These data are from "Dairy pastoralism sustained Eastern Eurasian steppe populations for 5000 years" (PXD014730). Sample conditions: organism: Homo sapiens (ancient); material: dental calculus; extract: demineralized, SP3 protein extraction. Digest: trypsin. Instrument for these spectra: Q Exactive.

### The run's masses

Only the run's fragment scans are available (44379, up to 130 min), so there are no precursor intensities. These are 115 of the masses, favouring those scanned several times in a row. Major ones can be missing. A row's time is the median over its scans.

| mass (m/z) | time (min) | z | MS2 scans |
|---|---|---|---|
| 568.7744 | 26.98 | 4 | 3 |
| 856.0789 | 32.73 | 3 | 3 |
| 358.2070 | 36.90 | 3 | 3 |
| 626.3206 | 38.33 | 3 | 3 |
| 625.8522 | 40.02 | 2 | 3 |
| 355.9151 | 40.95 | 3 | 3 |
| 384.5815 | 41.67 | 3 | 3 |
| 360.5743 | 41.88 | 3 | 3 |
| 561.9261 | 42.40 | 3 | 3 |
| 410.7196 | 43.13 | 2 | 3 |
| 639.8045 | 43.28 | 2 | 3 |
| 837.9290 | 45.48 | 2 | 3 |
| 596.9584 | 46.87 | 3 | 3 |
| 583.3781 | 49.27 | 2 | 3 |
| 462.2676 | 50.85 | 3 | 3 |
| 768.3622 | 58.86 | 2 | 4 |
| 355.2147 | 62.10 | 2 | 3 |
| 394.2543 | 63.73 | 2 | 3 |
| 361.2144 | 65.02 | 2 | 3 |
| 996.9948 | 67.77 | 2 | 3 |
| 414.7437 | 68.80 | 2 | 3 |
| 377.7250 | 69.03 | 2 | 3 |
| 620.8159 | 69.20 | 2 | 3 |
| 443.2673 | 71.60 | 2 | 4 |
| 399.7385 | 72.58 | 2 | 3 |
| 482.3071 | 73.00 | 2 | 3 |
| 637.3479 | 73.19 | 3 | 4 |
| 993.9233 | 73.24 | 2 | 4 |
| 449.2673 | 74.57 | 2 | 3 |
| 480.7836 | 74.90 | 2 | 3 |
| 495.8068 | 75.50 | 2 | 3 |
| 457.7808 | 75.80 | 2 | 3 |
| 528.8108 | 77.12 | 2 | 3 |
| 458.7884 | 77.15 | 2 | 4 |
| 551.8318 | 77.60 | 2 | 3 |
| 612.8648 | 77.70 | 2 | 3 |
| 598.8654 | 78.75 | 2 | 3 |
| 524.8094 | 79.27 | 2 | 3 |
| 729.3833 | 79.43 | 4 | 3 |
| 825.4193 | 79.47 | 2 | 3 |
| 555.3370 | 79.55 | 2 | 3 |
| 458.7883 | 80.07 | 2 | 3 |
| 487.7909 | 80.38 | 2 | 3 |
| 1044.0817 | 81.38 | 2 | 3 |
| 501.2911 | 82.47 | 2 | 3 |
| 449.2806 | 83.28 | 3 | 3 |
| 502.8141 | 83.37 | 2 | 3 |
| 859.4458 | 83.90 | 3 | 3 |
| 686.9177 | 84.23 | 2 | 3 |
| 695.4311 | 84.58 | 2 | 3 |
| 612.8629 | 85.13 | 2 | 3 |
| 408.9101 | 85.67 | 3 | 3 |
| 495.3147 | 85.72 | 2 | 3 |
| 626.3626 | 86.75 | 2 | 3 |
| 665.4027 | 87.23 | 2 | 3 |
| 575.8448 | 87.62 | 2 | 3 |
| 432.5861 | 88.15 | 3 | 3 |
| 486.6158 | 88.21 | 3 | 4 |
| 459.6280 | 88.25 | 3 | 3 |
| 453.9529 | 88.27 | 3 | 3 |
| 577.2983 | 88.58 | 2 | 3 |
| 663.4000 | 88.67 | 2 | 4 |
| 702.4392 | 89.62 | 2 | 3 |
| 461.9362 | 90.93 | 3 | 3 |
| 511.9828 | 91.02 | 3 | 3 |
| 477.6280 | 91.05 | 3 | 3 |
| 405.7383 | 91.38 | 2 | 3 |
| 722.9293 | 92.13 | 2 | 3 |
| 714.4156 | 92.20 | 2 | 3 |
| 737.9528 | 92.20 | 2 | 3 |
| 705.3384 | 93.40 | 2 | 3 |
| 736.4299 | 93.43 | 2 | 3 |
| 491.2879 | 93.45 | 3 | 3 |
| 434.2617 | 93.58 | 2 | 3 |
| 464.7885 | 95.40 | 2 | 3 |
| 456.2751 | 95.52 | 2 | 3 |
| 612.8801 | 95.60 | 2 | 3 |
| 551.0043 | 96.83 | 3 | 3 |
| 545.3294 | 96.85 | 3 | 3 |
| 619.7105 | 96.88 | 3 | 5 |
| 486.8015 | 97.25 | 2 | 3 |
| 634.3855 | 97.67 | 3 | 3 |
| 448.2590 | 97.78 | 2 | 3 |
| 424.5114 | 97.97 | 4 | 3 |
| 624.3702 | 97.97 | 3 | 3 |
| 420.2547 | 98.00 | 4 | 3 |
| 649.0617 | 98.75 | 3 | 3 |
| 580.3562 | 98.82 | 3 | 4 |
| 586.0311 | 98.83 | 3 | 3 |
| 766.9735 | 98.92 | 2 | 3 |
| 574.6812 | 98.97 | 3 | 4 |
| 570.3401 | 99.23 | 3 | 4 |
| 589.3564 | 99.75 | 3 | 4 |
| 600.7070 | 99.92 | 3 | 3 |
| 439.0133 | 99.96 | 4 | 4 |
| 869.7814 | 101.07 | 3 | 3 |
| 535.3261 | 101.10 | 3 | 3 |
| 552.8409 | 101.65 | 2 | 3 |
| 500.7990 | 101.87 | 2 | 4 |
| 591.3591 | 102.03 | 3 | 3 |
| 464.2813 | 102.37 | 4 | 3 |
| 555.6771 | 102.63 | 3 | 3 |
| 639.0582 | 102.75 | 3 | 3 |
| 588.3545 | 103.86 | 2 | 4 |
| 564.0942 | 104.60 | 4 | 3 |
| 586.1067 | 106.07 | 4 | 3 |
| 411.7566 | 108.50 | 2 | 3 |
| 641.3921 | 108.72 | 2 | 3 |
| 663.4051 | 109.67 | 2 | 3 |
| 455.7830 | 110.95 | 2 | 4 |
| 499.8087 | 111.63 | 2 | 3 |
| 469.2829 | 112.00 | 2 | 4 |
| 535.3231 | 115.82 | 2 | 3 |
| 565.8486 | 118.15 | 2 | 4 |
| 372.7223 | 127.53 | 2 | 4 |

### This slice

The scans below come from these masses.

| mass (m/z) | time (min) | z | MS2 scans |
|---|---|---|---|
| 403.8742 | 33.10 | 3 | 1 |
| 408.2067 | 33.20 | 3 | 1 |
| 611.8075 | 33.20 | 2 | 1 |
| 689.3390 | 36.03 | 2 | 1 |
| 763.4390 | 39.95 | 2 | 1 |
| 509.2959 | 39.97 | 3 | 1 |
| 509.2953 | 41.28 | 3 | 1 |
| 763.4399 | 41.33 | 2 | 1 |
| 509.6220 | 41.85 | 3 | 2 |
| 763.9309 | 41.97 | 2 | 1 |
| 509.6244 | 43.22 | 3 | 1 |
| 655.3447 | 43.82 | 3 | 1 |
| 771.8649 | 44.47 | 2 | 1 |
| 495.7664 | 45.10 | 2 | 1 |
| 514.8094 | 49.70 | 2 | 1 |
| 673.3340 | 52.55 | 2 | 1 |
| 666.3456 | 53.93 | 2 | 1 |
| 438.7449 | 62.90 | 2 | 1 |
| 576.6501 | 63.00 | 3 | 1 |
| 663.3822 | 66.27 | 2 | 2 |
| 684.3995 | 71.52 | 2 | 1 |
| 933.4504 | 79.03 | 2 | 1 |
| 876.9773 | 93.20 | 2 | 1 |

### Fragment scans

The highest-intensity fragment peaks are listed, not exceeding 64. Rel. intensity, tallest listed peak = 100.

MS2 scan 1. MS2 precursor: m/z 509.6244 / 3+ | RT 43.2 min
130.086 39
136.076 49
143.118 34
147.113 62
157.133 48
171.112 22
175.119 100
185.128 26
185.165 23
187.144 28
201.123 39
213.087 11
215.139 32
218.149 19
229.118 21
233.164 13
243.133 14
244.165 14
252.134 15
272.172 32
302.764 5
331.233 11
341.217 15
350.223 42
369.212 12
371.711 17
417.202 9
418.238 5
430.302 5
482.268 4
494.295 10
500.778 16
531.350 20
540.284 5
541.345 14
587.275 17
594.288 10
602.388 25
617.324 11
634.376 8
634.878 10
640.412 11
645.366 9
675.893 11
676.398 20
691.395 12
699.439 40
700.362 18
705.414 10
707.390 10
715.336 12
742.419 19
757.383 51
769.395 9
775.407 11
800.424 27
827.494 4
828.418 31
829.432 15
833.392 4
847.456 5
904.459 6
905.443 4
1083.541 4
Shortlist:
* IN(deam)RVTDGAPATVLAK | almost certain
What each peak is:
130.086 39 y1-NH3
136.076 49 unknown
143.118 34 unknown
147.113 62 y1
157.133 48 unknown
171.112 22 unknown
175.119 100 unknown
185.128 26 unknown
185.165 23 unknown
187.144 28 unknown
201.123 39 a2
213.087 11 unknown
215.139 32 unknown
218.149 19 y2
229.118 21 b2
233.164 13 unknown
243.133 14 unknown
244.165 14 unknown
252.134 15 unknown
272.172 32 unknown
302.764 5 unknown
331.233 11 y3
341.217 15 y7-H2O++
350.223 42 y7++
369.212 12 int. PATV
371.711 17 unknown
417.202 9 unknown
418.238 5 unknown
430.302 5 y4
482.268 4 unknown
494.295 10 unknown
500.778 16 unknown
531.350 20 y5
540.284 5 unknown
541.345 14 unknown
587.275 17 unknown
594.288 10 unknown
602.388 25 y6
617.324 11 unknown
634.376 8 unknown
634.878 10 unknown
640.412 11 unknown
645.366 9 unknown
675.893 11 unknown
676.398 20 unknown
691.395 12 unknown
699.439 40 y7
700.362 18 b6
705.414 10 unknown
707.390 10 y14++
715.336 12 unknown
742.419 19 unknown
757.383 51 b7
769.395 9 unknown
775.407 11 unknown
800.424 27 a8
827.494 4 y9
828.418 31 b8
829.432 15 unknown
833.392 4 unknown
847.456 5 unknown
904.459 6 unknown
905.443 4 unknown
1083.541 4 unknown

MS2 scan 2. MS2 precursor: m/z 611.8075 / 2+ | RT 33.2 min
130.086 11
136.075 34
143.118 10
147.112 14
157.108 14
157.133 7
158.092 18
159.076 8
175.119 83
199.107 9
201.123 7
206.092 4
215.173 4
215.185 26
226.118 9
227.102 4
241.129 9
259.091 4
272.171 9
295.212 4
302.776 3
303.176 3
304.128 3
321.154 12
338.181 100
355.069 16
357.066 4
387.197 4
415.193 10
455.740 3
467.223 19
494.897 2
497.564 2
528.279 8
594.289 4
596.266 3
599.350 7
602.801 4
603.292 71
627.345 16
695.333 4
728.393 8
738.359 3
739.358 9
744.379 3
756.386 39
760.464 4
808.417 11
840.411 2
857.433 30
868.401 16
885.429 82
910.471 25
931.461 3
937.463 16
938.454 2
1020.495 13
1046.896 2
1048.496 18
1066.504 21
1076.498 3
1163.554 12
Shortlist:
* REELVEEYR | almost certain
What each peak is:
130.086 11 unknown
136.075 34 imm. Y
143.118 10 unknown
147.112 14 unknown
157.108 14 y1-H2O
157.133 7 unknown
158.092 18 y1-NH3
159.076 8 unknown
175.119 83 y1
199.107 9 unknown
201.123 7 unknown
206.092 4 unknown
215.173 4 unknown
215.185 26 unknown
226.118 9 unknown
227.102 4 unknown
241.129 9 unknown
259.091 4 int. EE
272.171 9 unknown
295.212 4 unknown
302.776 3 unknown
303.176 3 unknown
304.128 3 unknown
321.154 12 y2-NH3
338.181 100 y2
355.069 16 unknown
357.066 4 unknown
387.197 4 a3
415.193 10 b3
455.740 3 unknown
467.223 19 y3
494.897 2 unknown
497.564 2 unknown
528.279 8 b4
594.289 4 unknown
596.266 3 y4
599.350 7 a5
602.801 4 p-H2O++
603.292 71 p-NH3++
627.345 16 b5
695.333 4 y5
728.393 8 a6
738.359 3 unknown
739.358 9 b6-NH3
744.379 3 unknown
756.386 39 b6
760.464 4 unknown
808.417 11 y6
840.411 2 unknown
857.433 30 a7
868.401 16 b7-NH3
885.429 82 b7
910.471 25 unknown
931.461 3 unknown
937.463 16 y7
938.454 2 unknown
1020.495 13 a8
1046.896 2 unknown
1048.496 18 b8
1066.504 21 y8
1076.498 3 unknown
1163.554 12 unknown

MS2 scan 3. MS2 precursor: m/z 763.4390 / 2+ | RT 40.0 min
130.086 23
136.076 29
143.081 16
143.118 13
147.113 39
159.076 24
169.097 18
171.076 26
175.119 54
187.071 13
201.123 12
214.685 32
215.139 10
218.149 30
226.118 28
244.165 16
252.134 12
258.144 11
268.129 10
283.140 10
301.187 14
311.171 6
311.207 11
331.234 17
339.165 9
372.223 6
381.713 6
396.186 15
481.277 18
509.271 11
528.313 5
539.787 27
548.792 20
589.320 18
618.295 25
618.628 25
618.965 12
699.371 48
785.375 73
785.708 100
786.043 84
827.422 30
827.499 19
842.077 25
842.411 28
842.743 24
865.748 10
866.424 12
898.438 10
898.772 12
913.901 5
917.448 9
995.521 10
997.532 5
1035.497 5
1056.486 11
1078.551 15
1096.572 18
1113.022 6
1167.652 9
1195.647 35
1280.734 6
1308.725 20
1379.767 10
Compared with scan 1, this peptide measures about 0.99 Da lighter. Shared peaks include that scan's y1, y2, y3 and y9. Shifted by that mass: scan 1's b6 to 699.371.
Shortlist:
* INRVTDGAPATVLAK | almost certain
What each peak is:
130.086 23 y1-NH3
136.076 29 unknown
143.081 16 unknown
143.118 13 unknown
147.113 39 y1
159.076 24 unknown
169.097 18 unknown
171.076 26 unknown
175.119 54 unknown
187.071 13 unknown
201.123 12 y2-NH3
214.685 32 unknown
215.139 10 unknown
218.149 30 y2
226.118 28 int. GAP
244.165 16 unknown
252.134 12 unknown
258.144 11 unknown
268.129 10 unknown
283.140 10 unknown
301.187 14 unknown
311.171 6 unknown
311.207 11 unknown
331.234 17 y3
339.165 9 unknown
372.223 6 unknown
381.713 6 unknown
396.186 15 unknown
481.277 18 unknown
509.271 11 unknown
528.313 5 unknown
539.787 27 b11-H2O++
548.792 20 b11++
589.320 18 b12-H2O++
618.295 25 unknown
618.628 25 unknown
618.965 12 unknown
699.371 48 b6
785.375 73 unknown
785.708 100 unknown
786.043 84 unknown
827.422 30 unknown
827.499 19 y9
842.077 25 unknown
842.411 28 unknown
842.743 24 unknown
865.748 10 unknown
866.424 12 unknown
898.438 10 unknown
898.772 12 unknown
913.901 5 unknown
917.448 9 unknown
995.521 10 b10
997.532 5 unknown
1035.497 5 unknown
1056.486 11 unknown
1078.551 15 b11-H2O
1096.572 18 b11
1113.022 6 unknown
1167.652 9 a12
1195.647 35 b12
1280.734 6 y13-H2O
1308.725 20 b13
1379.767 10 b14

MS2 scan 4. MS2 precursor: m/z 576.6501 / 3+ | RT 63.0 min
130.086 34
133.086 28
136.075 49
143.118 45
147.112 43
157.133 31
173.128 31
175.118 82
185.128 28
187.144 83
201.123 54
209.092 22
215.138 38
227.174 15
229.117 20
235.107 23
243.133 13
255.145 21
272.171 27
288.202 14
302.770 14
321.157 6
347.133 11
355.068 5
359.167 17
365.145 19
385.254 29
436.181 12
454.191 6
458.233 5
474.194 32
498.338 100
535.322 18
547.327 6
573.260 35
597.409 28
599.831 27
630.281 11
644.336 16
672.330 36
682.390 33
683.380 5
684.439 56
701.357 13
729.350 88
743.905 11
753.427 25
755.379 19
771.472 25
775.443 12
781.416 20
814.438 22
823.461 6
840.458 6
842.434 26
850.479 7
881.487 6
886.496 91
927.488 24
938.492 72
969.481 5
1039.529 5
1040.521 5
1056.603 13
Shortlist:
* SRDDVVGLDSSVILPR | almost certain
What each peak is:
130.086 34 unknown
133.086 28 unknown
136.075 49 unknown
143.118 45 unknown
147.112 43 unknown
157.133 31 unknown
173.128 31 unknown
175.118 82 y1
185.128 28 unknown
187.144 83 unknown
201.123 54 int. LD-CO
209.092 22 unknown
215.138 38 unknown
227.174 15 int. IL
229.117 20 int. LD
235.107 23 unknown
243.133 13 unknown
255.145 21 y2-NH3
272.171 27 y2
288.202 14 unknown
302.770 14 unknown
321.157 6 unknown
347.133 11 unknown
355.068 5 unknown
359.167 17 b3
365.145 19 unknown
385.254 29 y3
436.181 12 unknown
454.191 6 unknown
458.233 5 unknown
474.194 32 b4
498.338 100 y4
535.322 18 unknown
547.327 6 unknown
573.260 35 b5
597.409 28 y5
599.831 27 unknown
630.281 11 unknown
644.336 16 a6
672.330 36 b6
682.390 33 unknown
683.380 5 unknown
684.439 56 y6
701.357 13 a7
729.350 88 b7
743.905 11 unknown
753.427 25 unknown
755.379 19 unknown
771.472 25 y7
775.443 12 unknown
781.416 20 unknown
814.438 22 a8
823.461 6 unknown
840.458 6 unknown
842.434 26 b8
850.479 7 unknown
881.487 6 unknown
886.496 91 y8
927.488 24 unknown
938.492 72 unknown
969.481 5 unknown
1039.529 5 unknown
1040.521 5 unknown
1056.603 13 y10

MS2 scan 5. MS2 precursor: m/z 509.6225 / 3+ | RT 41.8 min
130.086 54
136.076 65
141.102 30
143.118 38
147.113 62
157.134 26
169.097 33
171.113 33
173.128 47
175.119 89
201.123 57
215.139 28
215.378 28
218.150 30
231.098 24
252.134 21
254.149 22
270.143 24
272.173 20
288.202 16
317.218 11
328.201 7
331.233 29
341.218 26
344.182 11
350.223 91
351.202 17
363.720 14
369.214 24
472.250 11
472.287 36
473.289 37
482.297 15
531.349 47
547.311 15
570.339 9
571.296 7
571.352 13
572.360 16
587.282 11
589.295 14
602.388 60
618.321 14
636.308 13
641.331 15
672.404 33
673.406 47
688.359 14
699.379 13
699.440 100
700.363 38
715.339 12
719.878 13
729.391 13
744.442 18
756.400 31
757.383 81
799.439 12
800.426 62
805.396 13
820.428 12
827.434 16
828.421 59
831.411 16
Same precursor as scan 1. Recurring here: that scan's b8, y1, y2, y3, y5, y6, y7 and y7++.
Shortlist:
* IN(deam)RVTDGAPATVLAK | highly likely
What each peak is:
130.086 54 y1-NH3
136.076 65 unknown
141.102 30 unknown
143.118 38 unknown
147.113 62 y1
157.134 26 unknown
169.097 33 unknown
171.113 33 unknown
173.128 47 unknown
175.119 89 unknown
201.123 57 a2
215.139 28 unknown
215.378 28 unknown
218.150 30 y2
231.098 24 unknown
252.134 21 int. PAT-H2O
254.149 22 unknown
270.143 24 int. PAT
272.173 20 unknown
288.202 16 unknown
317.218 11 unknown
328.201 7 unknown
331.233 29 y3
341.218 26 y7-H2O++
344.182 11 unknown
350.223 91 y7++
351.202 17 unknown
363.720 14 unknown
369.214 24 int. PATV
472.250 11 int. N(deam)RVT
472.287 36 unknown
473.289 37 unknown
482.297 15 int. PATVL
531.349 47 y5
547.311 15 unknown
570.339 9 unknown
571.296 7 unknown
571.352 13 unknown
572.360 16 unknown
587.282 11 unknown
589.295 14 unknown
602.388 60 y6
618.321 14 unknown
636.308 13 unknown
641.331 15 unknown
672.404 33 unknown
673.406 47 unknown
688.359 14 unknown
699.379 13 unknown
699.440 100 y7
700.363 38 b6
715.339 12 unknown
719.878 13 unknown
729.391 13 a7
744.442 18 unknown
756.400 31 unknown
757.383 81 b7
799.439 12 unknown
800.426 62 a8
805.396 13 unknown
820.428 12 unknown
827.434 16 unknown
828.421 59 b8
831.411 16 unknown

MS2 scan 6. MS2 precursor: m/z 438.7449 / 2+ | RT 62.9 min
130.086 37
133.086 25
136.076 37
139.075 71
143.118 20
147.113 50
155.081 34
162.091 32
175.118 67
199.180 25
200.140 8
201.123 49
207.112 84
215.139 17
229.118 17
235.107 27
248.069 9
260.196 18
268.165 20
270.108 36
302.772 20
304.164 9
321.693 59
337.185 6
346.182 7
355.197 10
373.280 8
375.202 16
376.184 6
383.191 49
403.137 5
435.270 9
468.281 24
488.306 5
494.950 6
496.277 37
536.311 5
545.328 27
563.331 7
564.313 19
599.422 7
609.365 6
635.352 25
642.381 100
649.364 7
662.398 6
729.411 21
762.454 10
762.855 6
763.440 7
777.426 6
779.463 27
Shortlist:
* FSPGDLLK | almost certain
What each peak is:
130.086 37 y1-NH3
133.086 25 unknown
136.076 37 unknown
139.075 71 unknown
143.118 20 unknown
147.113 50 y1
155.081 34 unknown
162.091 32 unknown
175.118 67 unknown
199.180 25 unknown
200.140 8 unknown
201.123 49 unknown
207.112 84 a2
215.139 17 unknown
229.118 17 unknown
235.107 27 b2
248.069 9 unknown
260.196 18 y2
268.165 20 unknown
270.108 36 int. PGD
302.772 20 unknown
304.164 9 a3
321.693 59 y6++
337.185 6 unknown
346.182 7 unknown
355.197 10 unknown
373.280 8 y3
375.202 16 unknown
376.184 6 unknown
383.191 49 int. PGDL
403.137 5 unknown
435.270 9 unknown
468.281 24 unknown
488.306 5 y4
494.950 6 unknown
496.277 37 int. PGDLL
536.311 5 unknown
545.328 27 y5
563.331 7 unknown
564.313 19 unknown
599.422 7 unknown
609.365 6 unknown
635.352 25 unknown
642.381 100 y6
649.364 7 unknown
662.398 6 unknown
729.411 21 y7
762.454 10 unknown
762.855 6 unknown
763.440 7 unknown
777.426 6 unknown
779.463 27 unknown

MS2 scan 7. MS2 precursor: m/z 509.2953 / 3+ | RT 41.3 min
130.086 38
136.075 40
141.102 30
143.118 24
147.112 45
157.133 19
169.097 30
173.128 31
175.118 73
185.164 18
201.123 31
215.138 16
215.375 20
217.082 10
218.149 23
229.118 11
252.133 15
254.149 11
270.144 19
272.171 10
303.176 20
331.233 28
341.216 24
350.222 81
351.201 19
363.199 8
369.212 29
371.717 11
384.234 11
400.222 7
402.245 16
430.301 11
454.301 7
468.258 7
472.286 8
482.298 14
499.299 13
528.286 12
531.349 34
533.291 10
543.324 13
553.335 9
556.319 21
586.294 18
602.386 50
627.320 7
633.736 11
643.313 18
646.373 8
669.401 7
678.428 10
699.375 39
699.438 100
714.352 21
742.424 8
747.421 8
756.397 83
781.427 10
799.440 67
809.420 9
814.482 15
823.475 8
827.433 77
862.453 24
The same neutral mass as scan 3, in a different charge state. The peaks in common include that scan's b6, y1, y2 and y3.
Shortlist:
* INRVTDGAPATVLAK | almost certain
What each peak is:
130.086 38 y1-NH3
136.075 40 unknown
141.102 30 int. AP-CO
143.118 24 unknown
147.112 45 y1
157.133 19 unknown
169.097 30 int. AP
173.128 31 unknown
175.118 73 unknown
185.164 18 unknown
201.123 31 y2-NH3
215.138 16 unknown
215.375 20 unknown
217.082 10 int. TD
218.149 23 y2
229.118 11 unknown
252.133 15 int. PAT-H2O
254.149 11 unknown
270.144 19 int. PAT
272.171 10 unknown
303.176 20 unknown
331.233 28 y3
341.216 24 y7-H2O++
350.222 81 y7++
351.201 19 unknown
363.199 8 unknown
369.212 29 int. PATV
371.717 11 unknown
384.234 11 b3
400.222 7 unknown
402.245 16 unknown
430.301 11 y4
454.301 7 unknown
468.258 7 unknown
472.286 8 unknown
482.298 14 int. PATVL
499.299 13 unknown
528.286 12 unknown
531.349 34 y5
533.291 10 unknown
543.324 13 unknown
553.335 9 int. PATVLA
556.319 21 unknown
586.294 18 unknown
602.386 50 y6
627.320 7 unknown
633.736 11 unknown
643.313 18 unknown
646.373 8 unknown
669.401 7 unknown
678.428 10 unknown
699.375 39 b6
699.438 100 y7
714.352 21 unknown
742.424 8 unknown
747.421 8 unknown
756.397 83 b7
781.427 10 unknown
799.440 67 a8
809.420 9 b8-H2O
814.482 15 unknown
823.475 8 unknown
827.433 77 b8
862.453 24 unknown

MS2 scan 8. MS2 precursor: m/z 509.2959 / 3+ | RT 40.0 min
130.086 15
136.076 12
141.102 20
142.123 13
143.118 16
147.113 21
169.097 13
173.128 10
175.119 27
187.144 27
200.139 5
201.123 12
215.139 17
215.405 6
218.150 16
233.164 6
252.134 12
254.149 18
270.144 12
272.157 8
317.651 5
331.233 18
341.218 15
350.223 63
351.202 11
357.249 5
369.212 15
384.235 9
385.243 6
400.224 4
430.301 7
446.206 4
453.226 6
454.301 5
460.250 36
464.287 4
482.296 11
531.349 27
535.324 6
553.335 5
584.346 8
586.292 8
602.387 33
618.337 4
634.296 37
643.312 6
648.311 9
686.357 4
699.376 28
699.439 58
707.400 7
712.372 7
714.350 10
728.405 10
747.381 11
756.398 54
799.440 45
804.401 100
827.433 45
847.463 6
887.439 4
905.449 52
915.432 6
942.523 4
Same precursor as scan 7. Recurring here: that scan's y1, y2, y3, y4, y5, y6, y7 and y7++.
Shortlist:
* INRVTDGAPATVLAK | almost certain
What each peak is:
130.086 15 y1-NH3
136.076 12 unknown
141.102 20 unknown
142.123 13 unknown
143.118 16 unknown
147.113 21 y1
169.097 13 unknown
173.128 10 unknown
175.119 27 unknown
187.144 27 unknown
200.139 5 a2
201.123 12 y2-NH3
215.139 17 unknown
215.405 6 unknown
218.150 16 y2
233.164 6 unknown
252.134 12 int. PAT-H2O
254.149 18 int. ATV-H2O
270.144 12 int. PAT
272.157 8 int. ATV
317.651 5 unknown
331.233 18 y3
341.218 15 y7-H2O++
350.223 63 y7++
351.202 11 unknown
357.249 5 unknown
369.212 15 int. PATV
384.235 9 b3
385.243 6 int. ATVL
400.224 4 unknown
430.301 7 y4
446.206 4 unknown
453.226 6 unknown
454.301 5 unknown
460.250 36 unknown
464.287 4 unknown
482.296 11 int. PATVL
531.349 27 y5
535.324 6 unknown
553.335 5 int. PATVLA
584.346 8 b5
586.292 8 unknown
602.387 33 y6
618.337 4 unknown
634.296 37 unknown
643.312 6 unknown
648.311 9 unknown
686.357 4 unknown
699.376 28 b6
699.439 58 y7
707.400 7 unknown
712.372 7 unknown
714.350 10 unknown
728.405 10 a7
747.381 11 unknown
756.398 54 b7
799.440 45 a8
804.401 100 unknown
827.433 45 b8
847.463 6 unknown
887.439 4 unknown
905.449 52 unknown
915.432 6 unknown
942.523 4 y10

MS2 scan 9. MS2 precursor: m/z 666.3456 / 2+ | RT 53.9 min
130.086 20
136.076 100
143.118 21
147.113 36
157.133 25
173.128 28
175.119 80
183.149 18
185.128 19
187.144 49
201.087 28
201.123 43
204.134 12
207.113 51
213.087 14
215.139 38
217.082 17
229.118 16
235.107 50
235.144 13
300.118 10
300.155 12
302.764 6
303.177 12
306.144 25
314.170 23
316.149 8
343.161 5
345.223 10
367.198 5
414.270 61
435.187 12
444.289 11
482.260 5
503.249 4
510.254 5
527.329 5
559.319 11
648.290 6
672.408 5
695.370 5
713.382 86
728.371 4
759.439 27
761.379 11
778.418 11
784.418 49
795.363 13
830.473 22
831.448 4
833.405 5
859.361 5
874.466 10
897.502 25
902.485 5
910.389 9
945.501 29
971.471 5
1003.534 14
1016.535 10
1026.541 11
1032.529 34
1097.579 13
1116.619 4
Shortlist:
* AYAELAPSDPLGK | almost certain
What each peak is:
130.086 20 y1-NH3
136.076 100 imm. Y
143.118 21 unknown
147.113 36 y1
157.133 25 int. LA-CO
173.128 28 unknown
175.119 80 unknown
183.149 18 unknown
185.128 19 int. LA
187.144 49 unknown
201.087 28 int. AE
201.123 43 unknown
204.134 12 y2
207.113 51 a2
213.087 14 int. DP
215.139 38 unknown
217.082 17 unknown
229.118 16 unknown
235.107 50 b2
235.144 13 unknown
300.118 10 int. PSD
300.155 12 y6-NH3++
302.764 6 unknown
303.177 12 unknown
306.144 25 b3
314.170 23 int. AEL
316.149 8 unknown
343.161 5 unknown
345.223 10 unknown
367.198 5 unknown
414.270 61 y4
435.187 12 b4
444.289 11 unknown
482.260 5 unknown
503.249 4 unknown
510.254 5 int. PSDPL
527.329 5 unknown
559.319 11 unknown
648.290 6 unknown
672.408 5 unknown
695.370 5 y7-H2O
713.382 86 y7
728.371 4 unknown
759.439 27 unknown
761.379 11 unknown
778.418 11 unknown
784.418 49 y8
795.363 13 unknown
830.473 22 unknown
831.448 4 unknown
833.405 5 unknown
859.361 5 unknown
874.466 10 unknown
897.502 25 y9
902.485 5 unknown
910.389 9 unknown
945.501 29 unknown
971.471 5 unknown
1003.534 14 unknown
1016.535 10 unknown
1026.541 11 y10
1032.529 34 unknown
1097.579 13 y11
1116.619 4 unknown

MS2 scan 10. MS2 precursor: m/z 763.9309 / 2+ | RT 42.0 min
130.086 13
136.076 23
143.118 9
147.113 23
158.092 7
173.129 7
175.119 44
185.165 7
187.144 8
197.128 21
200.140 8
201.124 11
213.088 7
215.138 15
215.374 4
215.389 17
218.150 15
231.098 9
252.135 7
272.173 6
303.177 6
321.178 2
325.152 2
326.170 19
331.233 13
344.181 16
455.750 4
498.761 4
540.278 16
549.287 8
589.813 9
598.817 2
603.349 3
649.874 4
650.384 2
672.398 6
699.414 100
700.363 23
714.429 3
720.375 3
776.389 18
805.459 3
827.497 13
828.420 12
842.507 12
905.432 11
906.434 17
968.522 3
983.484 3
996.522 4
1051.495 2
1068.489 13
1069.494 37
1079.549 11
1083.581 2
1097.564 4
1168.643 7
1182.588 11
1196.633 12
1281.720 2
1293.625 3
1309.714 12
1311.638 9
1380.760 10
The same neutral mass as scan 5, at another charge and at about the same time. The peaks in common include scan 5's b6, b8, y1, y2 and y3.
Shortlist:
* IN(deam)RVTDGAPATVLAK | highly likely
What each peak is:
130.086 13 y1-NH3
136.076 23 unknown
143.118 9 unknown
147.113 23 y1
158.092 7 unknown
173.129 7 unknown
175.119 44 unknown
185.165 7 unknown
187.144 8 unknown
197.128 21 unknown
200.140 8 y2-H2O
201.124 11 a2
213.088 7 unknown
215.138 15 unknown
215.374 4 unknown
215.389 17 unknown
218.150 15 y2
231.098 9 unknown
252.135 7 unknown
272.173 6 unknown
303.177 6 unknown
321.178 2 unknown
325.152 2 unknown
326.170 19 unknown
331.233 13 y3
344.181 16 unknown
455.750 4 unknown
498.761 4 b10++
540.278 16 b11-H2O++
549.287 8 b11++
589.813 9 b12-H2O++
598.817 2 b12++
603.349 3 unknown
649.874 4 y13++
650.384 2 unknown
672.398 6 unknown
699.414 100 unknown
700.363 23 b6
714.429 3 unknown
720.375 3 unknown
776.389 18 unknown
805.459 3 unknown
827.497 13 y9
828.420 12 b8
842.507 12 unknown
905.432 11 unknown
906.434 17 unknown
968.522 3 a10
983.484 3 unknown
996.522 4 b10
1051.495 2 unknown
1068.489 13 unknown
1069.494 37 unknown
1079.549 11 b11-H2O
1083.581 2 unknown
1097.564 4 b11
1168.643 7 unknown
1182.588 11 unknown
1196.633 12 b12
1281.720 2 y13-NH3
1293.625 3 unknown
1309.714 12 b13
1311.638 9 unknown
1380.760 10 b14

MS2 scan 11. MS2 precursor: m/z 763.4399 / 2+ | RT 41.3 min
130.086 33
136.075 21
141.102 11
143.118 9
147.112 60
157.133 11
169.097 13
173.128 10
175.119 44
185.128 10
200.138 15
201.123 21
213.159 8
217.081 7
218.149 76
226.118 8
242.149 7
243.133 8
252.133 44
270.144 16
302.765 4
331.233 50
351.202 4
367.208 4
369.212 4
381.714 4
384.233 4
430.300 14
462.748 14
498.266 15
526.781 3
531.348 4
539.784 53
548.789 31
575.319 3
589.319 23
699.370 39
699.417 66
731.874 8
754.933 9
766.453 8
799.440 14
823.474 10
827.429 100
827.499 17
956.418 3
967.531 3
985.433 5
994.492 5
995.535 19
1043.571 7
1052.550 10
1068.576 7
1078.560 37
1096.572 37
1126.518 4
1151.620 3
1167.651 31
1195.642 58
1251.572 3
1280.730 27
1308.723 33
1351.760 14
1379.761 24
Same neutral mass as scan 8, in a different charge state. The peaks in common include that scan's b3, b6, b8, y1, y2, y3, y4 and y5.
Shortlist:
* INRVTDGAPATVLAK | almost certain
What each peak is:
130.086 33 y1-NH3
136.075 21 unknown
141.102 11 int. AP-CO
143.118 9 unknown
147.112 60 y1
157.133 11 int. LA-CO
169.097 13 int. AP
173.128 10 unknown
175.119 44 unknown
185.128 10 int. LA
200.138 15 a2
201.123 21 y2-NH3
213.159 8 int. VL
217.081 7 int. TD
218.149 76 y2
226.118 8 int. GAP
242.149 7 unknown
243.133 8 unknown
252.133 44 int. PAT-H2O
270.144 16 int. PAT
302.765 4 unknown
331.233 50 y3
351.202 4 unknown
367.208 4 b3-NH3
369.212 4 int. PATV
381.714 4 unknown
384.233 4 b3
430.300 14 y4
462.748 14 b9++
498.266 15 b10++
526.781 3 unknown
531.348 4 y5
539.784 53 b11-H2O++
548.789 31 b11++
575.319 3 unknown
589.319 23 b12-H2O++
699.370 39 b6
699.417 66 unknown
731.874 8 unknown
754.933 9 unknown
766.453 8 unknown
799.440 14 a8
823.474 10 unknown
827.429 100 b8
827.499 17 y9
956.418 3 unknown
967.531 3 unknown
985.433 5 unknown
994.492 5 unknown
995.535 19 unknown
1043.571 7 y11
1052.550 10 unknown
1068.576 7 a11
1078.560 37 b11-H2O
1096.572 37 b11
1126.518 4 unknown
1151.620 3 unknown
1167.651 31 a12
1195.642 58 b12
1251.572 3 unknown
1280.730 27 y13-H2O
1308.723 33 b13
1351.760 14 a14
1379.761 24 b14

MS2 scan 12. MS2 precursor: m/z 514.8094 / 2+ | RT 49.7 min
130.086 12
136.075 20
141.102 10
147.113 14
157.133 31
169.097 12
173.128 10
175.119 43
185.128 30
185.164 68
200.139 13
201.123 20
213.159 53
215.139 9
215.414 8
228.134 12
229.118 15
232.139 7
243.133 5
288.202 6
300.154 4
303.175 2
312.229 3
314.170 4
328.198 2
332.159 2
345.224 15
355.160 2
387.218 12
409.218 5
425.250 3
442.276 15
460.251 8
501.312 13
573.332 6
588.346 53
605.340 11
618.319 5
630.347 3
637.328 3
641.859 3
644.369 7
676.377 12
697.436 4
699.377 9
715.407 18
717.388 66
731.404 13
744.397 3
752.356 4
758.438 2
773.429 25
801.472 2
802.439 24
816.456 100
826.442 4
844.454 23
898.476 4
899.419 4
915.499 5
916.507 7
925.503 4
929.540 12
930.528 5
Shortlist:
* VLVESGIVGR | highly likely
* VLVESGVIGR | less likely
The peaks leave doubt about the order of one residue pair.
What each peak is, taking the likeliest candidate:
130.086 12 unknown
136.075 20 unknown
141.102 10 unknown
147.113 14 unknown
157.133 31 unknown
169.097 12 unknown
173.128 10 unknown
175.119 43 y1
185.128 30 unknown
185.164 68 a2
200.139 13 unknown
201.123 20 int. VE-CO
213.159 53 b2
215.139 9 unknown
215.414 8 unknown
228.134 12 unknown
229.118 15 int. VE
232.139 7 y2
243.133 5 unknown
288.202 6 unknown
300.154 4 unknown
303.175 2 unknown
312.229 3 b3
314.170 4 unknown
328.198 2 unknown
332.159 2 unknown
345.224 15 unknown
355.160 2 unknown
387.218 12 unknown
409.218 5 unknown
425.250 3 unknown
442.276 15 unknown
460.251 8 unknown
501.312 13 y5
573.332 6 unknown
588.346 53 y6
605.340 11 unknown
618.319 5 unknown
630.347 3 unknown
637.328 3 unknown
641.859 3 unknown
644.369 7 unknown
676.377 12 unknown
697.436 4 unknown
699.377 9 y7-H2O
715.407 18 unknown
717.388 66 y7
731.404 13 unknown
744.397 3 unknown
752.356 4 unknown
758.438 2 unknown
773.429 25 unknown
801.472 2 unknown
802.439 24 unknown
816.456 100 y8
826.442 4 unknown
844.454 23 unknown
898.476 4 unknown
899.419 4 unknown
915.499 5 unknown
916.507 7 unknown
925.503 4 unknown
929.540 12 y9
930.528 5 unknown

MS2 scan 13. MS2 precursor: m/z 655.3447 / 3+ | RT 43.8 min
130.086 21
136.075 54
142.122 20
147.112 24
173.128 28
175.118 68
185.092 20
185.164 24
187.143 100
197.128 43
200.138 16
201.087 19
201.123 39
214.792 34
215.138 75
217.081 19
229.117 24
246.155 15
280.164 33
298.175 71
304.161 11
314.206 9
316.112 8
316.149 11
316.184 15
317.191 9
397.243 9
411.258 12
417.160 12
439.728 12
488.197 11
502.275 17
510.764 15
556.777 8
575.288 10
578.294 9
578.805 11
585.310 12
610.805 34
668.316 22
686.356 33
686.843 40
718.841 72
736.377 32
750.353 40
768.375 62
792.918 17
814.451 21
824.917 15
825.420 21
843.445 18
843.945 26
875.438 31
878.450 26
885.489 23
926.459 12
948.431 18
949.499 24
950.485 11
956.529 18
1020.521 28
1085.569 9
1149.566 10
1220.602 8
Shortlist:
* LTTLVTDTEAAKAM(ox)GQAAR | almost certain
What each peak is:
130.086 21 unknown
136.075 54 unknown
142.122 20 unknown
147.112 24 unknown
173.128 28 int. VT-CO
175.118 68 y1
185.092 20 unknown
185.164 24 unknown
187.143 100 a2
197.128 43 b2-H2O
200.138 16 int. AK
201.087 19 int. EA
201.123 39 int. VT
214.792 34 unknown
215.138 75 b2
217.081 19 int. TD
229.117 24 unknown
246.155 15 y2
280.164 33 unknown
298.175 71 b3-H2O
304.161 11 unknown
314.206 9 int. TLV
316.112 8 unknown
316.149 11 int. VTD
316.184 15 b3
317.191 9 y3
397.243 9 unknown
411.258 12 b4-H2O
417.160 12 int. DTEA
439.728 12 unknown
488.197 11 unknown
502.275 17 y5
510.764 15 unknown
556.777 8 unknown
575.288 10 unknown
578.294 9 unknown
578.805 11 y12-CH4SO++
585.310 12 y6-CH4SO
610.805 34 y12++
668.316 22 y13++
686.356 33 unknown
686.843 40 y14-CH4SO++
718.841 72 y14++
736.377 32 y15-CH4SO++
750.353 40 unknown
768.375 62 y15++
792.918 17 y16-CH4SO++
814.451 21 unknown
824.917 15 y16++
825.420 21 y16++ 13C
843.445 18 y17-CH4SO++
843.945 26 y17-CH4SO++ 13C
875.438 31 y17++
878.450 26 unknown
885.489 23 unknown
926.459 12 unknown
948.431 18 unknown
949.499 24 unknown
950.485 11 unknown
956.529 18 unknown
1020.521 28 unknown
1085.569 9 unknown
1149.566 10 unknown
1220.602 8 y12

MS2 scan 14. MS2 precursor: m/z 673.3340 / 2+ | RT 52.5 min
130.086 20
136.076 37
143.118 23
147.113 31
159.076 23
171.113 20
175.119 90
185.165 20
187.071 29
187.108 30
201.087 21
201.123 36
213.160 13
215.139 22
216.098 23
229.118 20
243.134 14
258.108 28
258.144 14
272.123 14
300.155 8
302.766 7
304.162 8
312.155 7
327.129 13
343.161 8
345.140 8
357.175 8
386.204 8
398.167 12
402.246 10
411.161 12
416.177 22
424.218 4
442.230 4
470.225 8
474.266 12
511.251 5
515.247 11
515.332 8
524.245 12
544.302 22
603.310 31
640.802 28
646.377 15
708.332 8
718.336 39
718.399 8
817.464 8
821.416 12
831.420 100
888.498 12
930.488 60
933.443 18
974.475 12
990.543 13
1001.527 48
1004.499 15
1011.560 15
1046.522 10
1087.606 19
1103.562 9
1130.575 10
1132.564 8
Shortlist:
* SGAQ(deam)AVIDEAVER | almost certain
What each peak is:
130.086 20 unknown
136.076 37 unknown
143.118 23 unknown
147.113 31 unknown
159.076 23 unknown
171.113 20 unknown
175.119 90 y1
185.165 20 unknown
187.071 29 unknown
187.108 30 unknown
201.087 21 unknown
201.123 36 unknown
213.160 13 unknown
215.139 22 unknown
216.098 23 b3
229.118 20 unknown
243.134 14 unknown
258.108 28 int. GAQ(deam)
258.144 14 unknown
272.123 14 int. AQ(deam)A
300.155 8 int. Q(deam)AV
302.766 7 unknown
304.162 8 y2
312.155 7 unknown
327.129 13 b4-H2O
343.161 8 unknown
345.140 8 b4
357.175 8 unknown
386.204 8 y3-NH3
398.167 12 b5-H2O
402.246 10 unknown
411.161 12 unknown
416.177 22 b5
424.218 4 unknown
442.230 4 unknown
470.225 8 unknown
474.266 12 y4
511.251 5 unknown
515.247 11 b6
515.332 8 unknown
524.245 12 unknown
544.302 22 unknown
603.310 31 y5
640.802 28 unknown
646.377 15 unknown
708.332 8 unknown
718.336 39 y6
718.399 8 unknown
817.464 8 unknown
821.416 12 unknown
831.420 100 y7
888.498 12 unknown
930.488 60 y8
933.443 18 unknown
974.475 12 unknown
990.543 13 unknown
1001.527 48 y9
1004.499 15 unknown
1011.560 15 unknown
1046.522 10 unknown
1087.606 19 unknown
1103.562 9 unknown
1130.575 10 y10
1132.564 8 unknown

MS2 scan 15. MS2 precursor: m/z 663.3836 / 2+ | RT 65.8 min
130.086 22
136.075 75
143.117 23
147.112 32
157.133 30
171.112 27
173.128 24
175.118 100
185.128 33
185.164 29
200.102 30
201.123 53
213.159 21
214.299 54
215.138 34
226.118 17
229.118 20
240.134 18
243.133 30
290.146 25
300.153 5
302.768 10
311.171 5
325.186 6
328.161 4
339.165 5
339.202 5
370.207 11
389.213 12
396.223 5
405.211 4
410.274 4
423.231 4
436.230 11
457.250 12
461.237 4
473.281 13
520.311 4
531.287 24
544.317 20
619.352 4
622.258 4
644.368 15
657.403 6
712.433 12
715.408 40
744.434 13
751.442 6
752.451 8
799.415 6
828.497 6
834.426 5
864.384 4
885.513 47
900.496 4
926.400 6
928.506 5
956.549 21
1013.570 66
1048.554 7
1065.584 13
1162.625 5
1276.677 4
Shortlist:
* GAALGAGLALAAVDR | almost certain
What each peak is:
130.086 22 unknown
136.075 75 unknown
143.117 23 unknown
147.112 32 unknown
157.133 30 unknown
171.112 27 unknown
173.128 24 unknown
175.118 100 y1
185.128 33 unknown
185.164 29 unknown
200.102 30 b3
201.123 53 unknown
213.159 21 unknown
214.299 54 unknown
215.138 34 unknown
226.118 17 unknown
229.118 20 unknown
240.134 18 unknown
243.133 30 unknown
290.146 25 y2
300.153 5 unknown
302.768 10 unknown
311.171 5 unknown
325.186 6 unknown
328.161 4 unknown
339.165 5 unknown
339.202 5 unknown
370.207 11 b5
389.213 12 y3
396.223 5 unknown
405.211 4 unknown
410.274 4 unknown
423.231 4 b6-H2O
436.230 11 unknown
457.250 12 unknown
461.237 4 unknown
473.281 13 unknown
520.311 4 unknown
531.287 24 y5
544.317 20 unknown
619.352 4 unknown
622.258 4 unknown
644.368 15 y6
657.403 6 unknown
712.433 12 unknown
715.408 40 y7
744.434 13 unknown
751.442 6 unknown
752.451 8 unknown
799.415 6 unknown
828.497 6 y8
834.426 5 unknown
864.384 4 unknown
885.513 47 y9
900.496 4 unknown
926.400 6 unknown
928.506 5 unknown
956.549 21 y10
1013.570 66 y11
1048.554 7 unknown
1065.584 13 unknown
1162.625 5 unknown
1276.677 4 unknown

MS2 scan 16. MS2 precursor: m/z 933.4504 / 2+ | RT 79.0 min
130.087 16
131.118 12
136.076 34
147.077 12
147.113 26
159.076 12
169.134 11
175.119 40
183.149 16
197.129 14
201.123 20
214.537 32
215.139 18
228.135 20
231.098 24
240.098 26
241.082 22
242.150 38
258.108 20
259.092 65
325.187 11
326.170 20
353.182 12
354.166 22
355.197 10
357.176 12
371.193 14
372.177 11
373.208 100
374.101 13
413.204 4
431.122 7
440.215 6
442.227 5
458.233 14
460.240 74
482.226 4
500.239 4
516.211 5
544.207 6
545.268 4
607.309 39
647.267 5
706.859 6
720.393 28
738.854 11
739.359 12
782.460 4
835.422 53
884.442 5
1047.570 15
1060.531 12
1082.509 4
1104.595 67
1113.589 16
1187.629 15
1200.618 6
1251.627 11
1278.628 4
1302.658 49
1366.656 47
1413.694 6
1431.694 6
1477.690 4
Shortlist:
* EQLQ(deam)DM(ox)GLVDLFSPEK | more likely than not
* EQLQDM(ox)GLVDLFSPEK with an M+1 precursor | less likely
What each peak is, taking the likeliest candidate:
130.087 16 y1-NH3
131.118 12 unknown
136.076 34 unknown
147.077 12 unknown
147.113 26 y1
159.076 12 unknown
169.134 11 unknown
175.119 40 unknown
183.149 16 unknown
197.129 14 unknown
201.123 20 unknown
214.537 32 unknown
215.139 18 unknown
228.135 20 unknown
231.098 24 unknown
240.098 26 b2-H2O
241.082 22 b2-NH3
242.150 38 int. QL
258.108 20 b2
259.092 65 unknown
325.187 11 unknown
326.170 20 unknown
353.182 12 b3-H2O
354.166 22 b3-NH3
355.197 10 y3-H2O
357.176 12 unknown
371.193 14 b3
372.177 11 unknown
373.208 100 y3
374.101 13 unknown
413.204 4 unknown
431.122 7 unknown
440.215 6 unknown
442.227 5 y4-H2O
458.233 14 unknown
460.240 74 y4
482.226 4 b4-H2O
500.239 4 b4
516.211 5 unknown
544.207 6 unknown
545.268 4 unknown
607.309 39 y5
647.267 5 unknown
706.859 6 unknown
720.393 28 y6
738.854 11 unknown
739.359 12 unknown
782.460 4 unknown
835.422 53 y7
884.442 5 unknown
1047.570 15 y9
1060.531 12 unknown
1082.509 4 unknown
1104.595 67 y10
1113.589 16 unknown
1187.629 15 y11-CH4SO
1200.618 6 unknown
1251.627 11 y11
1278.628 4 unknown
1302.658 49 y12-CH4SO
1366.656 47 y12
1413.694 6 unknown
1431.694 6 y13-CH4SO
1477.690 4 y13-H2O

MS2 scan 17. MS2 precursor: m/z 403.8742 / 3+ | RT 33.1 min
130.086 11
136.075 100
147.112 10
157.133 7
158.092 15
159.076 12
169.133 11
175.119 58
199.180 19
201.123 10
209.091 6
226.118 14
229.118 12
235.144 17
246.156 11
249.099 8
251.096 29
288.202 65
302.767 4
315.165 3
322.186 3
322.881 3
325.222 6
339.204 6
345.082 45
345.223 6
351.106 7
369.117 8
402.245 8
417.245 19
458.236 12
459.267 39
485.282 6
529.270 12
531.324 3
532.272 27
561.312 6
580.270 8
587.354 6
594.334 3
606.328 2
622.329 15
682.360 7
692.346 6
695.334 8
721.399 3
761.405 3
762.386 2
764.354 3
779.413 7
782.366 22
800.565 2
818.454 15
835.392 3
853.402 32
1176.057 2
Shortlist:
* LDKASYDELR | almost certain
What each peak is:
130.086 11 unknown
136.075 100 imm. Y
147.112 10 unknown
157.133 7 unknown
158.092 15 y1-NH3
159.076 12 int. AS
169.133 11 unknown
175.119 58 y1
199.180 19 unknown
201.123 10 a2
209.091 6 unknown
226.118 14 unknown
229.118 12 b2
235.144 17 unknown
246.156 11 unknown
249.099 8 unknown
251.096 29 unknown
288.202 65 y2
302.767 4 unknown
315.165 3 int. DKA
322.186 3 unknown
322.881 3 unknown
325.222 6 unknown
339.204 6 b3-H2O
345.082 45 unknown
345.223 6 unknown
351.106 7 unknown
369.117 8 unknown
402.245 8 unknown
417.245 19 y3
458.236 12 unknown
459.267 39 unknown
485.282 6 unknown
529.270 12 unknown
531.324 3 unknown
532.272 27 y4
561.312 6 unknown
580.270 8 unknown
587.354 6 unknown
594.334 3 unknown
606.328 2 unknown
622.329 15 unknown
682.360 7 unknown
692.346 6 unknown
695.334 8 y5
721.399 3 unknown
761.405 3 unknown
762.386 2 unknown
764.354 3 y6-H2O
779.413 7 unknown
782.366 22 y6
800.565 2 unknown
818.454 15 unknown
835.392 3 y7-H2O
853.402 32 y7
1176.057 2 unknown

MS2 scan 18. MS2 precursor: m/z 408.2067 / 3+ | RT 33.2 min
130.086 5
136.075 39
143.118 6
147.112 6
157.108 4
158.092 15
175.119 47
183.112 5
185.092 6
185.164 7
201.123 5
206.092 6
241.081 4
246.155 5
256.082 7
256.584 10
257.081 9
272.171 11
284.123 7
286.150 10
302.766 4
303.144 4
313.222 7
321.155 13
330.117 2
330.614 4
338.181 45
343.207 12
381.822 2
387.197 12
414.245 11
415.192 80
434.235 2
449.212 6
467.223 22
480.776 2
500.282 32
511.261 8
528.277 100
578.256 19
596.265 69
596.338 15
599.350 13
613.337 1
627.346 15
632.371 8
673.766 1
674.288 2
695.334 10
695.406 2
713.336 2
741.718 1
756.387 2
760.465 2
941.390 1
Same neutral mass as scan 2, at another charge and at about the same time. The peaks in common include scan 2's b4, b5, b6, y1, y2, y3, y4 and y5.
Shortlist:
* REELVEEYR | almost certain
What each peak is:
130.086 5 unknown
136.075 39 imm. Y
143.118 6 unknown
147.112 6 unknown
157.108 4 y1-H2O
158.092 15 y1-NH3
175.119 47 y1
183.112 5 unknown
185.092 6 unknown
185.164 7 unknown
201.123 5 unknown
206.092 6 unknown
241.081 4 unknown
246.155 5 unknown
256.082 7 unknown
256.584 10 unknown
257.081 9 unknown
272.171 11 unknown
284.123 7 unknown
286.150 10 b2
302.766 4 unknown
303.144 4 unknown
313.222 7 unknown
321.155 13 y2-NH3
330.117 2 unknown
330.614 4 unknown
338.181 45 y2
343.207 12 unknown
381.822 2 unknown
387.197 12 a3
414.245 11 unknown
415.192 80 b3
434.235 2 unknown
449.212 6 y3-H2O
467.223 22 y3
480.776 2 unknown
500.282 32 a4
511.261 8 unknown
528.277 100 b4
578.256 19 y4-H2O
596.265 69 y4
596.338 15 unknown
599.350 13 a5
613.337 1 unknown
627.346 15 b5
632.371 8 unknown
673.766 1 unknown
674.288 2 unknown
695.334 10 y5
695.406 2 unknown
713.336 2 unknown
741.718 1 unknown
756.387 2 b6
760.465 2 unknown
941.390 1 unknown

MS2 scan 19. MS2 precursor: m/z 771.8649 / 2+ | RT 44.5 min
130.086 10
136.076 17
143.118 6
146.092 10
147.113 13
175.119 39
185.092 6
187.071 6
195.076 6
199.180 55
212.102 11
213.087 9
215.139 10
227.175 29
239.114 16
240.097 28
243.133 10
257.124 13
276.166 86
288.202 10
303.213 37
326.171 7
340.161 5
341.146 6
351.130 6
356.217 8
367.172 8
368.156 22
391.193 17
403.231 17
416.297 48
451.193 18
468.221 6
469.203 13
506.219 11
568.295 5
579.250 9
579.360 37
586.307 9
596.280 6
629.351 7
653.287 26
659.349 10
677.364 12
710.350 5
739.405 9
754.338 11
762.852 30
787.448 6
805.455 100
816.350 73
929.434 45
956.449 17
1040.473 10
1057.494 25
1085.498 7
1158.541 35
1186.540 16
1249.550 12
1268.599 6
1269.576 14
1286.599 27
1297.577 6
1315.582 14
Shortlist:
* QQQTQIYFDDTR | almost certain
What each peak is:
130.086 10 unknown
136.076 17 imm. Y
143.118 6 unknown
146.092 10 unknown
147.113 13 unknown
175.119 39 y1
185.092 6 unknown
187.071 6 unknown
195.076 6 unknown
199.180 55 unknown
212.102 11 unknown
213.087 9 unknown
215.139 10 unknown
227.175 29 unknown
239.114 16 b2-H2O
240.097 28 b2-NH3
243.133 10 unknown
257.124 13 b2
276.166 86 y2
288.202 10 unknown
303.213 37 unknown
326.171 7 unknown
340.161 5 unknown
341.146 6 unknown
351.130 6 unknown
356.217 8 unknown
367.172 8 b3-H2O
368.156 22 b3-NH3
391.193 17 y3
403.231 17 unknown
416.297 48 unknown
451.193 18 unknown
468.221 6 b4-H2O
469.203 13 b4-NH3
506.219 11 y4
568.295 5 unknown
579.250 9 unknown
579.360 37 unknown
586.307 9 unknown
596.280 6 b5-H2O
629.351 7 unknown
653.287 26 y5
659.349 10 unknown
677.364 12 unknown
710.350 5 b6-NH3
739.405 9 unknown
754.338 11 unknown
762.852 30 p-H2O++
787.448 6 unknown
805.455 100 unknown
816.350 73 y6
929.434 45 y7
956.449 17 unknown
1040.473 10 y8-NH3
1057.494 25 y8
1085.498 7 unknown
1158.541 35 y9
1186.540 16 unknown
1249.550 12 b10-H2O
1268.599 6 y10-H2O
1269.576 14 y10-NH3
1286.599 27 y10
1297.577 6 unknown
1315.582 14 unknown

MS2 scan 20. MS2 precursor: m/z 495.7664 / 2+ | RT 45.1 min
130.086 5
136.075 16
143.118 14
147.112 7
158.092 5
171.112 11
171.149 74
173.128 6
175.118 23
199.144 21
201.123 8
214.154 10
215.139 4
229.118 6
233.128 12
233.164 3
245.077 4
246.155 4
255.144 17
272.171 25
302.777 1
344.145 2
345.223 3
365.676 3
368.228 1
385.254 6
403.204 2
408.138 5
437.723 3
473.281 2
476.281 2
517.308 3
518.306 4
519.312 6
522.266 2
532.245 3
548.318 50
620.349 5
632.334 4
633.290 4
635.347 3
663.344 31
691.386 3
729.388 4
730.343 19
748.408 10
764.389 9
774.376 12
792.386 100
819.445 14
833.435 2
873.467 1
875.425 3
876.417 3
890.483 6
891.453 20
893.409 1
Shortlist:
* VVEDYIPR | almost certain
What each peak is:
130.086 5 unknown
136.075 16 imm. Y
143.118 14 unknown
147.112 7 unknown
158.092 5 y1-NH3
171.112 11 unknown
171.149 74 a2
173.128 6 unknown
175.118 23 y1
199.144 21 b2
201.123 8 int. VE-CO
214.154 10 unknown
215.139 4 unknown
229.118 6 int. VE
233.128 12 unknown
233.164 3 unknown
245.077 4 int. ED
246.155 4 unknown
255.144 17 y2-NH3
272.171 25 y2
302.777 1 unknown
344.145 2 int. VED
345.223 3 unknown
365.676 3 unknown
368.228 1 y3-NH3
385.254 6 y3
403.204 2 unknown
408.138 5 int. EDY
437.723 3 unknown
473.281 2 unknown
476.281 2 unknown
517.308 3 unknown
518.306 4 unknown
519.312 6 unknown
522.266 2 unknown
532.245 3 unknown
548.318 50 y4
620.349 5 unknown
632.334 4 unknown
633.290 4 unknown
635.347 3 unknown
663.344 31 y5
691.386 3 unknown
729.388 4 unknown
730.343 19 unknown
748.408 10 unknown
764.389 9 unknown
774.376 12 y6-H2O
792.386 100 y6
819.445 14 unknown
833.435 2 unknown
873.467 1 unknown
875.425 3 unknown
876.417 3 unknown
890.483 6 unknown
891.453 20 y7
893.409 1 unknown

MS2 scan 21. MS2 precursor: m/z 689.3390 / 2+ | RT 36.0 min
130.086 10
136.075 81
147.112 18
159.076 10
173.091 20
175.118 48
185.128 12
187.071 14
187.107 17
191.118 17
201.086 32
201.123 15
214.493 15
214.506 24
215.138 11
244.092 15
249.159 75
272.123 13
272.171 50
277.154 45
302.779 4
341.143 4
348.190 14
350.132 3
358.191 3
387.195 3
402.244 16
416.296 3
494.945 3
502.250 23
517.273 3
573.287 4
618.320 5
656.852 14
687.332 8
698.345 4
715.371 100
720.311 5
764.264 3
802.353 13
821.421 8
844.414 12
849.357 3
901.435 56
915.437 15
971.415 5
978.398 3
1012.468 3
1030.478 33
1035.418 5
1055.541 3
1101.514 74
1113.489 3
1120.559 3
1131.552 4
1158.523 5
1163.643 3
Shortlist: no reliable match

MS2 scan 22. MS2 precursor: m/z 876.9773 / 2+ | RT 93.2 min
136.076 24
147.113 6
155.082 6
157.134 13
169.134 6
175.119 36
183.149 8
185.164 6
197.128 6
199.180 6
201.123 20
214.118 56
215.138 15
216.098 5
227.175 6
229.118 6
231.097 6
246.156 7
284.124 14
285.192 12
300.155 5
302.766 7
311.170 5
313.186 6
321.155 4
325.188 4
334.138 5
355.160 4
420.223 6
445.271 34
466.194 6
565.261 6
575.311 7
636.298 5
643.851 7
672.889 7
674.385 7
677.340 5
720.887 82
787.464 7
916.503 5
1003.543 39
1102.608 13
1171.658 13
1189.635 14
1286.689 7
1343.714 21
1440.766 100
Shortlist:
* GGVVPGPSVSELVESLAR | almost certain
What each peak is:
136.076 24 unknown
147.113 6 unknown
155.082 6 int. PG
157.134 13 unknown
169.134 6 int. VP-CO
175.119 36 y1
183.149 8 unknown
185.164 6 unknown
197.128 6 int. VP
199.180 6 unknown
201.123 20 int. SL
214.118 56 b3
215.138 15 unknown
216.098 5 unknown
227.175 6 unknown
229.118 6 int. VE
231.097 6 unknown
246.156 7 y2
284.124 14 unknown
285.192 12 a4
300.155 5 unknown
302.766 7 unknown
311.170 5 unknown
313.186 6 b4
321.155 4 unknown
325.188 4 unknown
334.138 5 unknown
355.160 4 unknown
420.223 6 unknown
445.271 34 unknown
466.194 6 unknown
565.261 6 unknown
575.311 7 y5
636.298 5 unknown
643.851 7 y12++
672.889 7 unknown
674.385 7 y6
677.340 5 unknown
720.887 82 y14++
787.464 7 y7
916.503 5 y8
1003.543 39 y9
1102.608 13 y10
1171.658 13 unknown
1189.635 14 y11
1286.689 7 y12
1343.714 21 y13
1440.766 100 y14

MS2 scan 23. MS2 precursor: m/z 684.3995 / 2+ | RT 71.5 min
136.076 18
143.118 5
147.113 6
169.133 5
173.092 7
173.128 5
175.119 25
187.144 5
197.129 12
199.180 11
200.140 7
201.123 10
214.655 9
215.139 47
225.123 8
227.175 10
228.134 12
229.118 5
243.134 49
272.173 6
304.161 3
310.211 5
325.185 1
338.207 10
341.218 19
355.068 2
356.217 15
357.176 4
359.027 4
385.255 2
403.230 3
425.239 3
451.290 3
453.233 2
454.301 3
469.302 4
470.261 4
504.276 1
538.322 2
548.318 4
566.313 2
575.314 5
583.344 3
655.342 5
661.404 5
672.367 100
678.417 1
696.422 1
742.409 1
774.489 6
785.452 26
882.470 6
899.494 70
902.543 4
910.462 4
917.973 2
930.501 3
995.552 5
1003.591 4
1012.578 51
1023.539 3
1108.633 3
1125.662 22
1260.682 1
Shortlist:
* EIILNLPATVER | almost certain
What each peak is:
136.076 18 unknown
143.118 5 unknown
147.113 6 unknown
169.133 5 unknown
173.092 7 int. AT
173.128 5 int. TV-CO
175.119 25 y1
187.144 5 unknown
197.129 12 unknown
199.180 11 int. II-CO
200.140 7 int. LN-CO
201.123 10 int. TV
214.655 9 unknown
215.139 47 a2
225.123 8 b2-H2O
227.175 10 int. II
228.134 12 int. LN
229.118 5 int. VE
243.134 49 b2
272.173 6 unknown
304.161 3 y2
310.211 5 unknown
325.185 1 int. NLP
338.207 10 b3-H2O
341.218 19 int. ILN
355.068 2 unknown
356.217 15 b3
357.176 4 unknown
359.027 4 unknown
385.255 2 unknown
403.230 3 y3
425.239 3 unknown
451.290 3 b4-H2O
453.233 2 unknown
454.301 3 int. IILN
469.302 4 b4
470.261 4 unknown
504.276 1 y4
538.322 2 unknown
548.318 4 unknown
566.313 2 b5-NH3
575.314 5 y5
583.344 3 b5
655.342 5 y6-NH3
661.404 5 unknown
672.367 100 y6
678.417 1 b6-H2O
696.422 1 b6
742.409 1 unknown
774.489 6 unknown
785.452 26 y7
882.470 6 y8-NH3
899.494 70 y8
902.543 4 unknown
910.462 4 unknown
917.973 2 unknown
930.501 3 unknown
995.552 5 y9-NH3
1003.591 4 unknown
1012.578 51 y9
1023.539 3 unknown
1108.633 3 y10-NH3
1125.662 22 y10
1260.682 1 unknown

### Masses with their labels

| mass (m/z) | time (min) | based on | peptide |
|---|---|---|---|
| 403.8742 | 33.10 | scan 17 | LDKASYDELR |
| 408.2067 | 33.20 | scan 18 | REELVEEYR |
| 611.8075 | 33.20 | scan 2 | REELVEEYR |
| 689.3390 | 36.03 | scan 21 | no label |
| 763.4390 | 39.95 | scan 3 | INRVTDGAPATVLAK |
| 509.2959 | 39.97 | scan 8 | INRVTDGAPATVLAK |
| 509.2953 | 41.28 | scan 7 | INRVTDGAPATVLAK |
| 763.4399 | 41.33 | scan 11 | INRVTDGAPATVLAK |
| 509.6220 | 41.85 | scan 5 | IN(deam)RVTDGAPATVLAK |
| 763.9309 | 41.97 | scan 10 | IN(deam)RVTDGAPATVLAK |
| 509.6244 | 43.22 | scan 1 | IN(deam)RVTDGAPATVLAK |
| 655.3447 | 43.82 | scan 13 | LTTLVTDTEAAKAM(ox)GQAAR |
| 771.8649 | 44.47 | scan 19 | QQQTQIYFDDTR |
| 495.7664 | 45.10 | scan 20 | VVEDYIPR |
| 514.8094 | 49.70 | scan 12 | VLVESGIVGR |
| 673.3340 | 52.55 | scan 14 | SGAQ(deam)AVIDEAVER |
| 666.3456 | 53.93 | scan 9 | AYAELAPSDPLGK |
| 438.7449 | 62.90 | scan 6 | FSPGDLLK |
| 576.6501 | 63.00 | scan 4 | SRDDVVGLDSSVILPR |
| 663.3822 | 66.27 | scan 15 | GAALGAGLALAAVDR |
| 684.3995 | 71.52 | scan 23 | EIILNLPATVER |
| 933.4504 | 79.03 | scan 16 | EQLQ(deam)DM(ox)GLVDLFSPEK (modification uncertain) |
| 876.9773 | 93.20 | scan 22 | GGVVPGPSVSELVESLAR |